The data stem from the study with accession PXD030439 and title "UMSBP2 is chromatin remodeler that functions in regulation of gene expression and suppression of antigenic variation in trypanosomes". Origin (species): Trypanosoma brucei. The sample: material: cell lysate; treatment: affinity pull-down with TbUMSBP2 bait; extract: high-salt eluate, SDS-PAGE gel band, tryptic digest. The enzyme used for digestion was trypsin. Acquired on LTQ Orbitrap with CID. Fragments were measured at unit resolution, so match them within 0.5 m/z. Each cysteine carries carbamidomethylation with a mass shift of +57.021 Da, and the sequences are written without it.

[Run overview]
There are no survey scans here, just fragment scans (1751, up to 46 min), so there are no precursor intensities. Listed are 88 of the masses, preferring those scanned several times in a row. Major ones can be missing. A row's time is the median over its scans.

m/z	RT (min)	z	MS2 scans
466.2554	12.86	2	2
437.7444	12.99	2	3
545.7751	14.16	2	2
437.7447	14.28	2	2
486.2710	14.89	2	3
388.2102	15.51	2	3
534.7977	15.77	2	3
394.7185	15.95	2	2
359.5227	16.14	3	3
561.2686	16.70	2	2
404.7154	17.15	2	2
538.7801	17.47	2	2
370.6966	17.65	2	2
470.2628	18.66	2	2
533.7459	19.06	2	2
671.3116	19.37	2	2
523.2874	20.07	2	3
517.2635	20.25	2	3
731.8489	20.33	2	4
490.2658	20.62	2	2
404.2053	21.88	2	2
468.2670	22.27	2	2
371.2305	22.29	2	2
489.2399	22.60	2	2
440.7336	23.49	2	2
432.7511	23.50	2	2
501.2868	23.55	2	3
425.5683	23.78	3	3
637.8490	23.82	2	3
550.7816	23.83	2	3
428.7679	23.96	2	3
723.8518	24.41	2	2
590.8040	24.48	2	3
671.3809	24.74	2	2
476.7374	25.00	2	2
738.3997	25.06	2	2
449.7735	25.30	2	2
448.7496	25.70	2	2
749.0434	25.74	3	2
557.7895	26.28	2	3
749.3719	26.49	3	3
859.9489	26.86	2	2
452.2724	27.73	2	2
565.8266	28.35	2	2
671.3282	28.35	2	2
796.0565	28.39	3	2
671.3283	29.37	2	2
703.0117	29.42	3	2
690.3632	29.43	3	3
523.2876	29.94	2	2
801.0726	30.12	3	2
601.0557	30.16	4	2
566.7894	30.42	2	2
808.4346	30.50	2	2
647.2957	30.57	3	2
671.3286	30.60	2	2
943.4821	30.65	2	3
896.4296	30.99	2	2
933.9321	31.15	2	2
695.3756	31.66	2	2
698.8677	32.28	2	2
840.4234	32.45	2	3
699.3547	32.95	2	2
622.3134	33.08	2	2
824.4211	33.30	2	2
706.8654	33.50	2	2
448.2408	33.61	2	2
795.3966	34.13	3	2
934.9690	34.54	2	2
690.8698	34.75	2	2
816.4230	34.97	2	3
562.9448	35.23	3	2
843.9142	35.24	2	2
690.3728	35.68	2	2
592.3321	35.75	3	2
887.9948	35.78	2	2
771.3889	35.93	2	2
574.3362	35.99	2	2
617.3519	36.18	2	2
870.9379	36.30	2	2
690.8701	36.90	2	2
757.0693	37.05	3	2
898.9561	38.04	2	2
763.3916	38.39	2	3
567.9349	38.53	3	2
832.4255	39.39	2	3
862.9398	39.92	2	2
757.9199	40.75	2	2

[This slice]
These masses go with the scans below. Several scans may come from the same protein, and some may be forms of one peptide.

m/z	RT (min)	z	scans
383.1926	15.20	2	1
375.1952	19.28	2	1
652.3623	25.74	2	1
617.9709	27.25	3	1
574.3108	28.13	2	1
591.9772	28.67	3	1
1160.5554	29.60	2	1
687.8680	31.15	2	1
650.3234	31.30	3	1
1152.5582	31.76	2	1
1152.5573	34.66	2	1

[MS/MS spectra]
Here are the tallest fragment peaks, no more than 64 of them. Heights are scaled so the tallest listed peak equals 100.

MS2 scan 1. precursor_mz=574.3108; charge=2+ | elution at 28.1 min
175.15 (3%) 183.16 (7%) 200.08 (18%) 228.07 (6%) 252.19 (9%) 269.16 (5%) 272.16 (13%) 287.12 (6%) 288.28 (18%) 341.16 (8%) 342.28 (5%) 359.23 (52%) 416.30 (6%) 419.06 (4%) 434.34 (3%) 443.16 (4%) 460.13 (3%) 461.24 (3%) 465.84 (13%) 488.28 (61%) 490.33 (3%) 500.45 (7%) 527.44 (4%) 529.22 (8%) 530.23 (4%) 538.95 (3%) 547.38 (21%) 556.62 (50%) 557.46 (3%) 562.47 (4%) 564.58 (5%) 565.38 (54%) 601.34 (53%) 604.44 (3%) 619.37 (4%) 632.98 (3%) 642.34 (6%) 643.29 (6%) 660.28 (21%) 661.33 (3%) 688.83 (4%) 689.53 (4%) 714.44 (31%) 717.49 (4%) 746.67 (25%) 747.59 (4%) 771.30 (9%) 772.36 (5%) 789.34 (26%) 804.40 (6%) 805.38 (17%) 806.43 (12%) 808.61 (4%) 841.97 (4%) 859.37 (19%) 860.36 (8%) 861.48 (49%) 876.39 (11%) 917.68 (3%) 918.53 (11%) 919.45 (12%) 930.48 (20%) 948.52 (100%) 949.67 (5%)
Interpretation: AQSFLIESPR
Confidence: secure, 99%
Assigned peaks: 175.15 -> y1, 183.16 -> b2-NH3, 200.08 -> b2, 269.16 -> b3-H2O, 272.16 -> y2, 287.12 -> b3, 341.16 -> y3-H2O, 359.23 -> y3, 416.30 -> b4-H2O, 434.34 -> b4, 465.84 -> y8-H2O^2, 488.28 -> y4, 529.22 -> b5-H2O, 538.95 -> y9^2, 547.38 -> b5, 565.38 -> precursor-H2O^2, 601.34 -> y5, 642.34 -> b6-H2O, 660.28 -> b6, 661.33 -> b6 iso1, 714.44 -> y6, 789.34 -> b7, 859.37 -> b8-NH3, 860.36 -> b8-NH3 iso1, 861.48 -> y7, 876.39 -> b8, 930.48 -> y8-H2O, 948.52 -> y8, 949.67 -> y8 iso1

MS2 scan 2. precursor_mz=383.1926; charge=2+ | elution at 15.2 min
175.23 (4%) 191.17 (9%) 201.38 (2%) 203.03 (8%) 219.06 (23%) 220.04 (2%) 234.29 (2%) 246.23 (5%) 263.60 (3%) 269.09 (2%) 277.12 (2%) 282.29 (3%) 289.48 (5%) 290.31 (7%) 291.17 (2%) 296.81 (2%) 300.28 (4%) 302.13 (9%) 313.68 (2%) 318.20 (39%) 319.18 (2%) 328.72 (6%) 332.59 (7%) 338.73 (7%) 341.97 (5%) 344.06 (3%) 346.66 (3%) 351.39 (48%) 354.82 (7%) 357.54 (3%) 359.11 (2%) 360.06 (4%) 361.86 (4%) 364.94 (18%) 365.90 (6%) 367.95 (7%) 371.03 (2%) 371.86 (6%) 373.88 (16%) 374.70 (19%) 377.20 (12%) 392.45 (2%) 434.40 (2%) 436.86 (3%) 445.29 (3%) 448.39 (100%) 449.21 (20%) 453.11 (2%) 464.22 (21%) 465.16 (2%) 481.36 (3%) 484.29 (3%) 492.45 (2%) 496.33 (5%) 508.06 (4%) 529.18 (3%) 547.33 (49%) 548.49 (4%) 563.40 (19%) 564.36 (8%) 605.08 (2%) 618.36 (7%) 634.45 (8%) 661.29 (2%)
Interpretation: M(ox)AVAMAR
Confidence: secure, 99%
Assigned peaks: 175.23 -> y1, 191.17 -> a2, 219.06 -> b2, 246.23 -> y2, 318.20 -> b3, 377.20 -> y3, 448.39 -> y4, 449.21 -> y4 iso1, 547.33 -> y5, 548.49 -> y5 iso1, 618.36 -> y6

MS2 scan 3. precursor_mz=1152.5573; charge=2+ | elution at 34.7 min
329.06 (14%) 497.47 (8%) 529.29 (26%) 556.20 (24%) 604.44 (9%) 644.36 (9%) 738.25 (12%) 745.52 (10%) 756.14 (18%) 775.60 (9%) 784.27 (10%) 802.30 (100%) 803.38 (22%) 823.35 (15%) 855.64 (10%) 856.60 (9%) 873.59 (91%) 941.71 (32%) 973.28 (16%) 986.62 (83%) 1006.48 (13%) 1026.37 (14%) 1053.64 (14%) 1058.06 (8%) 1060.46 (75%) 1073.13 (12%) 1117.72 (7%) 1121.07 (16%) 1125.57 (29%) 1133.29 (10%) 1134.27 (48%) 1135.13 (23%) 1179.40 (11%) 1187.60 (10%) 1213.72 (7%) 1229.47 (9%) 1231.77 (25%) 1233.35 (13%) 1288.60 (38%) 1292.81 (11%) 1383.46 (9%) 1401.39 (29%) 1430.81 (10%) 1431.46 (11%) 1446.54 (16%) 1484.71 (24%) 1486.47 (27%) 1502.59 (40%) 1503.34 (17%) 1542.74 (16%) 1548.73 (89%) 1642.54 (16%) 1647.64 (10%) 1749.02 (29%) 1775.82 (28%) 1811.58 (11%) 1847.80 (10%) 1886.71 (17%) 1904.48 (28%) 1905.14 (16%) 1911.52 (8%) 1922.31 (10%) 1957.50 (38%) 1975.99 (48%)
Interpretation: AIGAGADTVM(ox)LGNMLAGTDEAPGR
Confidence: secure, 99%
Assigned peaks: 329.06 -> y3, 529.29 -> y5, 556.20 -> b7, 644.36 -> y6, 738.25 -> b9-H2O, 745.52 -> y7, 784.27 -> y8-H2O, 802.30 -> y8, 803.38 -> y8 iso1, 873.59 -> y9, 986.62 -> y10, 1060.46 -> y22^2, 1117.72 -> y11, 1187.60 -> b13, 1213.72 -> y12-H2O, 1231.77 -> y12, 1288.60 -> y13, 1431.46 -> b15, 1484.71 -> b16-H2O, 1502.59 -> b16, 1542.74 -> b17-NH3, 1548.73 -> y15, 1647.64 -> y16, 1749.02 -> y17, 1775.82 -> b19, 1975.99 -> b21

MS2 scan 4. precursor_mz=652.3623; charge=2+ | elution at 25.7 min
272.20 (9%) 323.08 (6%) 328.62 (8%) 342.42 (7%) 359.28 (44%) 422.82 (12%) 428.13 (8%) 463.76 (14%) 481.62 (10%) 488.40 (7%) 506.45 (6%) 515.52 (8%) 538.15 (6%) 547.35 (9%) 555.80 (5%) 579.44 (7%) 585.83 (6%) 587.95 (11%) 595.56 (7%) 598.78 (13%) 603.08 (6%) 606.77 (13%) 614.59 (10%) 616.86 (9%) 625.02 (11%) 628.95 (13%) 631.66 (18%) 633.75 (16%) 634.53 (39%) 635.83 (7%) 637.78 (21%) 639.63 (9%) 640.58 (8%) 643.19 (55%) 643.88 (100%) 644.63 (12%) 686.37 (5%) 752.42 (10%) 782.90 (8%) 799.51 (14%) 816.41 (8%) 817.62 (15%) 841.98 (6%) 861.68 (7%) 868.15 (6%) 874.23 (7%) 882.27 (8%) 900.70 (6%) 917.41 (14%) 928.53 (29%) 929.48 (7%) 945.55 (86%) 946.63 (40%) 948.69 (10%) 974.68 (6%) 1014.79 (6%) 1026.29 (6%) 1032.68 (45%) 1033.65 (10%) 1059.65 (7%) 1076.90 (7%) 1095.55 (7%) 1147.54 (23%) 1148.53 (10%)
Against scan 1, this peptide measures about 156.10 Da heavier. The peaks in common include scan 1's y2, y3, y4, y7 and y8. Shifted by that mass: that scan's b6 to 816.41 (b7 here), b7 to 945.55 (b8 here), b8 to 1032.68 (b9 here).
Interpretation: RAQSFLIESPR
Confidence: secure, 99%
Assigned peaks: 272.20 -> y2, 359.28 -> y3, 488.40 -> y4, 643.19 -> precursor-H2O^2, 686.37 -> b6-NH3, 799.51 -> b7-NH3, 816.41 -> b7, 861.68 -> y7, 928.53 -> b8-NH3, 929.48 -> b8-NH3 iso1, 945.55 -> b8, 946.63 -> b8 iso1, 948.69 -> y8, 1032.68 -> b9, 1033.65 -> b9 iso1, 1059.65 -> y9-NH3, 1147.54 -> y10, 1148.53 -> y10 iso1

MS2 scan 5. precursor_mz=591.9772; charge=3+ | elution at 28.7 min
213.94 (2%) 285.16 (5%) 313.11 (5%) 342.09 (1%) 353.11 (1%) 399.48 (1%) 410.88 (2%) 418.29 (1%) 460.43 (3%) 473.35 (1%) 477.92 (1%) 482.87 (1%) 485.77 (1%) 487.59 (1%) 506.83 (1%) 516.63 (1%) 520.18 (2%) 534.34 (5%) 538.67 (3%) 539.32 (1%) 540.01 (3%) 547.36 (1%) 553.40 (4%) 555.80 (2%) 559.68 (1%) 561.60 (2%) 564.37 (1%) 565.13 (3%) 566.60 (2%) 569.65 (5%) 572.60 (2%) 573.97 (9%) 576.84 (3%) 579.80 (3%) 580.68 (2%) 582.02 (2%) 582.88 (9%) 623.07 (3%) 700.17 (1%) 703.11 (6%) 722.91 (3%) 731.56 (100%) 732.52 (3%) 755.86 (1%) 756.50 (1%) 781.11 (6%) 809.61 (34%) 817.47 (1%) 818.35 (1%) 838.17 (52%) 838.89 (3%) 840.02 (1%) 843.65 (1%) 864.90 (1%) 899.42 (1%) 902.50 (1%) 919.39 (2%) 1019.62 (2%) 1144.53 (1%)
Interpretation: VGGVGCLLVVNCKNER
Confidence: secure, 99%
Assigned peaks: 213.94 -> b3, 285.16 -> a4, 313.11 -> b4, 460.43 -> y7^2, 540.01 -> y14^3, 566.60 -> y9^2, 623.07 -> y10^2, 703.11 -> y11^2, 731.56 -> y12^2, 781.11 -> y13^2, 809.61 -> y14^2, 838.17 -> y15^2

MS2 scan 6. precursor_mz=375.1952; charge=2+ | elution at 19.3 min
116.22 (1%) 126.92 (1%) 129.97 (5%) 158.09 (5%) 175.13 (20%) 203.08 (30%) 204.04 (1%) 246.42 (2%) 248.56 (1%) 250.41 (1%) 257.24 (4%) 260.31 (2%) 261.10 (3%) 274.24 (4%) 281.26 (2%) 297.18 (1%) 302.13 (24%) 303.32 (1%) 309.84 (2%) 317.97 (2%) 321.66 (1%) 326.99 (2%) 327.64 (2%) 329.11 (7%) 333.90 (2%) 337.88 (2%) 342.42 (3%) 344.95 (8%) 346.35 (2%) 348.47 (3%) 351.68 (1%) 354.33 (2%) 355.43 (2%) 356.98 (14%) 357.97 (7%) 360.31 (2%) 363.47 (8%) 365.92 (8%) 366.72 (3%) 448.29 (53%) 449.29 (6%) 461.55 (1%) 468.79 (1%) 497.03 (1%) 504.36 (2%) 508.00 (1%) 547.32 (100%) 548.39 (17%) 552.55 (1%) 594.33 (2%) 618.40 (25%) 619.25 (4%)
Against scan 2, this peptide measures about 15.99 Da lighter. Shared peaks include scan 2's y4, y5 and y6. Moved by the same mass: scan 2's b2 to 203.08, b3 to 302.13.
Interpretation: MAVAMAR
Confidence: probable, 95%
Assigned peaks: 158.09 -> y1-NH3, 175.13 -> y1 or a2, 203.08 -> b2, 302.13 -> b3, 309.84 -> y6^2, 448.29 -> y4, 449.29 -> y4 iso1, 547.32 -> y5, 548.39 -> y5 iso1, 618.40 -> y6, 619.25 -> y6 iso1

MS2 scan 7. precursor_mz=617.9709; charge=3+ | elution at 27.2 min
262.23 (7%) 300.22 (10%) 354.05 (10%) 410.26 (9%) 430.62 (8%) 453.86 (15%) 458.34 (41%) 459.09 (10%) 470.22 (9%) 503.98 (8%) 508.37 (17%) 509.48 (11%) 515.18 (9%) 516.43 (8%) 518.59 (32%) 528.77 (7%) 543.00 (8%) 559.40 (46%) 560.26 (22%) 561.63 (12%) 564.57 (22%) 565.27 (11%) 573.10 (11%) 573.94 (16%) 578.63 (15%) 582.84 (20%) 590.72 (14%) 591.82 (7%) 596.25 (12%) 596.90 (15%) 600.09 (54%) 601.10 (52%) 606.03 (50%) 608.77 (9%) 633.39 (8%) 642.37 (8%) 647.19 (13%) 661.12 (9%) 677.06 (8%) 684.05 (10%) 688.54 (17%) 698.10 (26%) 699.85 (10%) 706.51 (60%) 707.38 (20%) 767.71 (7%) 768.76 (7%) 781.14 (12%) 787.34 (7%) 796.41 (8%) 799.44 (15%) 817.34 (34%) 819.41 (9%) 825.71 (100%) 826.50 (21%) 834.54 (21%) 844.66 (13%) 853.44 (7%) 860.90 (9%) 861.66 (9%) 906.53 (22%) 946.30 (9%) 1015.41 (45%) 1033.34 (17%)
Interpretation: LADESTTVESLM(ox)TPVDK
Confidence: secure, 99%
Assigned peaks: 262.23 -> y2, 300.22 -> b3, 410.26 -> y7^2, 453.86 -> y8^2, 458.34 -> y4, 508.37 -> b10-H2O^2, 518.59 -> y9^2, 559.40 -> y5, 560.26 -> y5 iso1, 573.94 -> b11^2, 698.10 -> b13^2, 706.51 -> y6, 707.38 -> y6 iso1, 817.34 -> b8, 819.41 -> y7, 834.54 -> y15^2, 844.66 -> b16-H2O^2, 853.44 -> b16^2, 906.53 -> y8, 946.30 -> b9, 1033.34 -> b10

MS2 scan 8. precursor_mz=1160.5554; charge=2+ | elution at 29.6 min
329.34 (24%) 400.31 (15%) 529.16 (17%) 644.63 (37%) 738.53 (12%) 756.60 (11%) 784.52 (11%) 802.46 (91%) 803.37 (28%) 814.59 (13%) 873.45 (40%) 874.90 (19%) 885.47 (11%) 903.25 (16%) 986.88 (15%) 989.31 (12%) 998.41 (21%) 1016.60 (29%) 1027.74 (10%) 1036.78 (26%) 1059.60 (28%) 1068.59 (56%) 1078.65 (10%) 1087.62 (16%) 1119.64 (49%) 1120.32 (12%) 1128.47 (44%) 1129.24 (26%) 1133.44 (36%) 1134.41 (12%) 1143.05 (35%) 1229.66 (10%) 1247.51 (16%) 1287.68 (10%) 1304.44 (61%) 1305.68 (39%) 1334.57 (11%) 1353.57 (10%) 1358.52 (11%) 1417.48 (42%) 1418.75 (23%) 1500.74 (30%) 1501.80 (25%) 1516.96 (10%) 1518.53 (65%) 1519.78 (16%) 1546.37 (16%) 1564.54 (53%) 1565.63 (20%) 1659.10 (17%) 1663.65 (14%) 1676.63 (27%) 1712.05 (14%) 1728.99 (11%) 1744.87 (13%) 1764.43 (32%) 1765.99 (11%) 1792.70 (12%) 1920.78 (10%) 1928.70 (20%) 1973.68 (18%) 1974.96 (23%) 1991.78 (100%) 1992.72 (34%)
Against scan 3, this peptide measures about 16.00 Da heavier. The peaks in common include scan 3's y5, y8 and y9. Shifted by that mass: that scan's b16 to 1518.53, b21 to 1991.78, y11 to 1133.44, y12 to 1247.51, y13 to 1304.44.
Interpretation: AIGAGADTVM(ox)LGNM(ox)LAGTDEAPGR
Confidence: secure, 99%
Assigned peaks: 400.31 -> y4, 529.16 -> y5, 802.46 -> y8, 803.37 -> y8 iso1, 873.45 -> y9, 885.47 -> b10-H2O, 903.25 -> b10, 998.41 -> b11-H2O, 1016.60 -> b11, 1059.60 -> y22-H2O^2, 1068.59 -> y22^2, 1133.44 -> y11, 1134.41 -> y11 iso1, 1247.51 -> y12, 1304.44 -> y13, 1334.57 -> b14, 1417.48 -> y14, 1500.74 -> b16-H2O, 1501.80 -> b16-H2O iso1, 1518.53 -> b16, 1564.54 -> y15, 1565.63 -> y15 iso1, 1663.65 -> y16, 1676.63 -> b18, 1764.43 -> y17, 1920.78 -> b20, 1973.68 -> b21-H2O, 1991.78 -> b21, 1992.72 -> b21 iso1

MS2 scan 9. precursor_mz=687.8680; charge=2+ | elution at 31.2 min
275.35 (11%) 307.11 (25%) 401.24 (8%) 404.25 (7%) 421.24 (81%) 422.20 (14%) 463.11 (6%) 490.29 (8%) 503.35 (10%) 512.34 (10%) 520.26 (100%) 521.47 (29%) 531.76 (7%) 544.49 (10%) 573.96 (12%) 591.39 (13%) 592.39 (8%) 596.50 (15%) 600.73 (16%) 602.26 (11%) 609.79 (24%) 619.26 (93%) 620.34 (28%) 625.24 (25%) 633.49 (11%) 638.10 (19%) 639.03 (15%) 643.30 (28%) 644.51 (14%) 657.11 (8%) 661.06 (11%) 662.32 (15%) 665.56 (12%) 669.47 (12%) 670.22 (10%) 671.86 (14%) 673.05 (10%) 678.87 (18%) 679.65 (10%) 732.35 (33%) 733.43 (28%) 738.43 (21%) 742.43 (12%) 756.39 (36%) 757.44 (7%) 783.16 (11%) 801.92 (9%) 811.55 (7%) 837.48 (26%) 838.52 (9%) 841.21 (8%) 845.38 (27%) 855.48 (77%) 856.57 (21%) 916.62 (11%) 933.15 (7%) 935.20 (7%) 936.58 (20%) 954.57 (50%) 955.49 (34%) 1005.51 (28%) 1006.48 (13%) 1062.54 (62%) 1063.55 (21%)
Interpretation: VGGVGCLLVVNCK
Confidence: secure, 99%
Assigned peaks: 307.11 -> y2, 404.25 -> y3-NH3, 421.24 -> y3, 422.20 -> y3 iso1, 520.26 -> y4, 531.76 -> y9^2, 602.26 -> y5-NH3, 609.79 -> y11^2, 619.26 -> y5, 620.34 -> y5 iso1, 625.24 -> b7-H2O, 643.30 -> b7, 678.87 -> precursor-H2O^2, 732.35 -> y6, 738.43 -> b8-H2O, 756.39 -> b8, 757.44 -> b8 iso1, 837.48 -> b9-H2O, 838.52 -> b9-H2O iso1, 845.38 -> y7, 855.48 -> b9, 856.57 -> b9 iso1, 936.58 -> b10-H2O, 954.57 -> b10, 955.49 -> b10 iso1, 1005.51 -> y8, 1006.48 -> y8 iso1, 1062.54 -> y9, 1063.55 -> y9 iso1

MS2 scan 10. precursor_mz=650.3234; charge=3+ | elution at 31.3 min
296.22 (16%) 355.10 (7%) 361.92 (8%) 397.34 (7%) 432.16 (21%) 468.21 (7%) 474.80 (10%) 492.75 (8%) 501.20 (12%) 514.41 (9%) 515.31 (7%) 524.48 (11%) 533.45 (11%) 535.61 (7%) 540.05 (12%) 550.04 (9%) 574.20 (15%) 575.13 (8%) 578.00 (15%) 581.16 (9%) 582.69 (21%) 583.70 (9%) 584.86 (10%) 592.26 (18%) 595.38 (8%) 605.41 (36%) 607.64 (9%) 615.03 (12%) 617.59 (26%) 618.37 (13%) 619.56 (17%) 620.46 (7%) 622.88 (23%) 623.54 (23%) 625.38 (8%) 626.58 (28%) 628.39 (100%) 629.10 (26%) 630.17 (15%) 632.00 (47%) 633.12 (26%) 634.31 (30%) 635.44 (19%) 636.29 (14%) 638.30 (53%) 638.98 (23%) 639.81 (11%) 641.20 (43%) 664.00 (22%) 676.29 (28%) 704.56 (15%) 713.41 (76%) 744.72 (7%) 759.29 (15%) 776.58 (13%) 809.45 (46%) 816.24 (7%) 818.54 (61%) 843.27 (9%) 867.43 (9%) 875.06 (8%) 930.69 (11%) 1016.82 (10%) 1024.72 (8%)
Interpretation: LSIPIVASNM(ox)DTVCEQR
Confidence: secure, 99%
Assigned peaks: 296.22 -> b3-H2O, 432.16 -> y3, 524.48 -> b5, 574.20 -> y4-H2O, 584.86 -> y9^2, 592.26 -> y4, 605.41 -> b6-H2O, 623.54 -> b6, 628.39 -> y10^2, 664.00 -> y11^2, 713.41 -> y12^2, 759.29 -> b14^2, 809.45 -> y14-H2O^2, 818.54 -> y14^2, 875.06 -> y15^2

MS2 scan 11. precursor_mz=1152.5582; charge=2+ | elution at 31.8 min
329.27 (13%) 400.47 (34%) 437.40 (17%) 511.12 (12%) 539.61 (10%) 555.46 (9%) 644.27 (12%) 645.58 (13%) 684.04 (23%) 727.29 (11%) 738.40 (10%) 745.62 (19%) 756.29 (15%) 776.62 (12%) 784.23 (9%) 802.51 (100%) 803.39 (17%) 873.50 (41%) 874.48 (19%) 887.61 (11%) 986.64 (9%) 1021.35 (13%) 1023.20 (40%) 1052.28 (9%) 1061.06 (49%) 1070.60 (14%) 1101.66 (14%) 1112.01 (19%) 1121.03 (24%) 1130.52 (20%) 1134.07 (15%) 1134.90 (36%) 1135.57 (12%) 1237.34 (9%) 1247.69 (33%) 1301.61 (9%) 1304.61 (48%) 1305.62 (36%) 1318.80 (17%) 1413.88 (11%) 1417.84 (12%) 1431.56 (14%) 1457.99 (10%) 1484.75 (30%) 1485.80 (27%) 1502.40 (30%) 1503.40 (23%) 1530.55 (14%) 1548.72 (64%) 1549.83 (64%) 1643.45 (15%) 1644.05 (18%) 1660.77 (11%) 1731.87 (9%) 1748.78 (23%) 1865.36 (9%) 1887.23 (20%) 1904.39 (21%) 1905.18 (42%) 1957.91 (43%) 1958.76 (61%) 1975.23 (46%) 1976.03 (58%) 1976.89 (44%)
The same precursor as scan 3, but 3 min earlier. A modification may sit on another residue here, which would move the fragments between the two sites. Shared peaks include scan 3's y3, y6, y7, y8, y9, y10, y15 and y17.
Interpretation: AIGAGADTVMLGNM(ox)LAGTDEAPGR
Confidence: secure, 99%
Assigned peaks: 329.27 -> y3, 400.47 -> y4, 644.27 -> y6, 727.29 -> y7-H2O, 738.40 -> b9-H2O, 745.62 -> y7, 756.29 -> b9, 802.51 -> y8, 803.39 -> y8 iso1, 873.50 -> y9, 874.48 -> y9 iso1, 887.61 -> b10, 986.64 -> y10, 1023.20 -> y21-H2O^2, 1247.69 -> y12, 1301.61 -> b14-NH3, 1304.61 -> y13, 1305.62 -> y13 iso1, 1318.80 -> b14, 1413.88 -> b15-H2O, 1417.84 -> y14, 1431.56 -> b15, 1484.75 -> b16-H2O, 1548.72 -> y15, 1549.83 -> y15 iso1, 1660.77 -> b18, 1731.87 -> y17-NH3, 1748.78 -> y17, 1905.18 -> b20, 1957.91 -> b21-H2O, 1958.76 -> b21-H2O iso1

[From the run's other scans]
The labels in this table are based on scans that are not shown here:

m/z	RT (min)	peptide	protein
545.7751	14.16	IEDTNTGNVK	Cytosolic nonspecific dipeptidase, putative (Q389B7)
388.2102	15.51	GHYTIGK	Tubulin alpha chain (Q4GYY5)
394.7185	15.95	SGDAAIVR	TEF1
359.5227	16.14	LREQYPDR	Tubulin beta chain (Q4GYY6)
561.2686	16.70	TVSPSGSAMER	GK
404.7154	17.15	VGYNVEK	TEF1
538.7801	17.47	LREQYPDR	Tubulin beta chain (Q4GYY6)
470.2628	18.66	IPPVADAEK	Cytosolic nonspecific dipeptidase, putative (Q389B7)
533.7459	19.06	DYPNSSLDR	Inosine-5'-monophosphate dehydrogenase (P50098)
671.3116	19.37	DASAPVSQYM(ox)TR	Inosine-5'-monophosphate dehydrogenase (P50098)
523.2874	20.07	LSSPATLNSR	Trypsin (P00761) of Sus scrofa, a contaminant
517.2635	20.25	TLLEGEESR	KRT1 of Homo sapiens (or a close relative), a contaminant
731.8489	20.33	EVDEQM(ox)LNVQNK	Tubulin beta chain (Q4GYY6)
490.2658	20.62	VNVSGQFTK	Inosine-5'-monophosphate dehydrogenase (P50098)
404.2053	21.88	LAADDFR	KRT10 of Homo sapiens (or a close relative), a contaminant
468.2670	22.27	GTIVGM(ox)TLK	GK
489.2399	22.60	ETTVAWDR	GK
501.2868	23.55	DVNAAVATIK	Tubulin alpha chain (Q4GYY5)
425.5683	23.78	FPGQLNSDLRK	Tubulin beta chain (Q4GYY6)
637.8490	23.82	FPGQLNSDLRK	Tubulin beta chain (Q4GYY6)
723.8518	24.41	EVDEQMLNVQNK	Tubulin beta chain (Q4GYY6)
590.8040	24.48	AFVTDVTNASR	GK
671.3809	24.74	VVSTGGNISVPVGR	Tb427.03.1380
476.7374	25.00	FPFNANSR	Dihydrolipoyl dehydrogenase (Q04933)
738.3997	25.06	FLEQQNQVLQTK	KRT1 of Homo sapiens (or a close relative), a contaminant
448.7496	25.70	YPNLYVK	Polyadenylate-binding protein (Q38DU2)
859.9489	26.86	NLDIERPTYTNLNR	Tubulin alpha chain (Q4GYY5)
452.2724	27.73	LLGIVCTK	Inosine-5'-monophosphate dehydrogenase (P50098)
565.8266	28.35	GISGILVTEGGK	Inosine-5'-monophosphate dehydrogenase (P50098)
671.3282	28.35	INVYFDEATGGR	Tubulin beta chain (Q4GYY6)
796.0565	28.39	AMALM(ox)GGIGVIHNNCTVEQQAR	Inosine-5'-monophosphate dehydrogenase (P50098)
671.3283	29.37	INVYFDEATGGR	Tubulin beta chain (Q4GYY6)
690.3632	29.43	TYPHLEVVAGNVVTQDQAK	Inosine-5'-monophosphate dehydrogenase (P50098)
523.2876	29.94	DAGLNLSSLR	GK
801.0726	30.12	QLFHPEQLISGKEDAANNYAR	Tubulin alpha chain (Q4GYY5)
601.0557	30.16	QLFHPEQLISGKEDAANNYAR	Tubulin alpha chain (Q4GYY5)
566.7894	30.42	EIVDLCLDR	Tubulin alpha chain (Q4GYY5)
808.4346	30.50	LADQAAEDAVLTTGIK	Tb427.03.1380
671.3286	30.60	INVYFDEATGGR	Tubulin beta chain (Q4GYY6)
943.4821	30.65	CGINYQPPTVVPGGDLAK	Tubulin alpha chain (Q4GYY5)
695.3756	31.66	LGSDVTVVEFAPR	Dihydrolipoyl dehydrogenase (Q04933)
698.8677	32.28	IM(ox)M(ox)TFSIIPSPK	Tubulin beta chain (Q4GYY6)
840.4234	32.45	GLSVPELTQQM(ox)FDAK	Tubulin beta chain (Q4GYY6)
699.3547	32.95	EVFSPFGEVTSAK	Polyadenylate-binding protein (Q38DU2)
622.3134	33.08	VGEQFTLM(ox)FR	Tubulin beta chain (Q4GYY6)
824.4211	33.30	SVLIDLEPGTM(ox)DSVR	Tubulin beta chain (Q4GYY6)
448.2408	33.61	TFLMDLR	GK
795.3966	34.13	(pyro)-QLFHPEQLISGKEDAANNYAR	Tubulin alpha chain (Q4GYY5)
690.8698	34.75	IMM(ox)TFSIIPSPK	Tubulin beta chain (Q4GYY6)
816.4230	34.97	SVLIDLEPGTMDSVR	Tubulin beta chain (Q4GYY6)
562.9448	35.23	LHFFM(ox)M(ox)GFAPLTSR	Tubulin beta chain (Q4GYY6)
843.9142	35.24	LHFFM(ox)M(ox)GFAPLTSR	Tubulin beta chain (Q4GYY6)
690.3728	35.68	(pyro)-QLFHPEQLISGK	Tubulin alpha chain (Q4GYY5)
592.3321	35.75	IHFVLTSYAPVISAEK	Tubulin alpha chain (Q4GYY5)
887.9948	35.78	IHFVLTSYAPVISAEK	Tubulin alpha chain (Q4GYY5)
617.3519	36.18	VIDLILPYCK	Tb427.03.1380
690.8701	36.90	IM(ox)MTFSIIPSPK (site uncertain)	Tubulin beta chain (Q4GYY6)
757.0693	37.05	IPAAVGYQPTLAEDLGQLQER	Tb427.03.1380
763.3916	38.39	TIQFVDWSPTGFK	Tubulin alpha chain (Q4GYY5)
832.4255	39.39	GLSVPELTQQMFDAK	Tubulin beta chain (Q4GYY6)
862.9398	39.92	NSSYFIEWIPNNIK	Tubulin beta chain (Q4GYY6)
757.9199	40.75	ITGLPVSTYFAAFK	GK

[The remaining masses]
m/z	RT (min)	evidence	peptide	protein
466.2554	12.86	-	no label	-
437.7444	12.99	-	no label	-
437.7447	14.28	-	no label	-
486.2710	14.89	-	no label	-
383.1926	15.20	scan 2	M(ox)AVAMAR	Tb05.1P6.110
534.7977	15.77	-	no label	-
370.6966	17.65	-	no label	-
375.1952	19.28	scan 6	MAVAMAR	Tb05.1P6.110
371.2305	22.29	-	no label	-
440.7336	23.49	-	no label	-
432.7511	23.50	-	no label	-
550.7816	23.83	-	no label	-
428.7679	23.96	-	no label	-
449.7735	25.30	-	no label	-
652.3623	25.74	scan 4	RAQSFLIESPR	Tb05.1P6.110
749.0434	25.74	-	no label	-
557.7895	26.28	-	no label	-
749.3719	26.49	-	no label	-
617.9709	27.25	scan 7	LADESTTVESLM(ox)TPVDK	Tb05.1P6.110
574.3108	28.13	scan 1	AQSFLIESPR	Tb05.1P6.110
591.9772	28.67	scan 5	VGGVGCLLVVNCKNER	Tb05.1P6.110
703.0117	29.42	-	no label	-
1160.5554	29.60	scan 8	AIGAGADTVM(ox)LGNM(ox)LAGTDEAPGR	Tb05.1P6.110
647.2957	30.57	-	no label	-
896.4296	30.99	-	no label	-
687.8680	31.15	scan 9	VGGVGCLLVVNCK	Tb05.1P6.110
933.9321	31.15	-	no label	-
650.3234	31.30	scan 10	LSIPIVASNM(ox)DTVCEQR	Tb05.1P6.110
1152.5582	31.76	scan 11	AIGAGADTVMLGNM(ox)LAGTDEAPGR	Tb05.1P6.110
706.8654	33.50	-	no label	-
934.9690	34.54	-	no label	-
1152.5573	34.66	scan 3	AIGAGADTVM(ox)LGNMLAGTDEAPGR	Tb05.1P6.110
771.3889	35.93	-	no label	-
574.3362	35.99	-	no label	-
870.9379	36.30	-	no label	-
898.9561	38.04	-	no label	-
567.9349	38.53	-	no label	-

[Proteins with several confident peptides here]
- Scans 1, 2, 3, 4, 5, 6, 7, 8, 9, 10 and 11: 8 peptides of Inosine-5'-monophosphate dehydrogenase (Tb05.1P6.110, Q57ZS7). These scans cover residues 45-68, 93-103, 124-139, 152-168 and 363-386 of its 491 residues.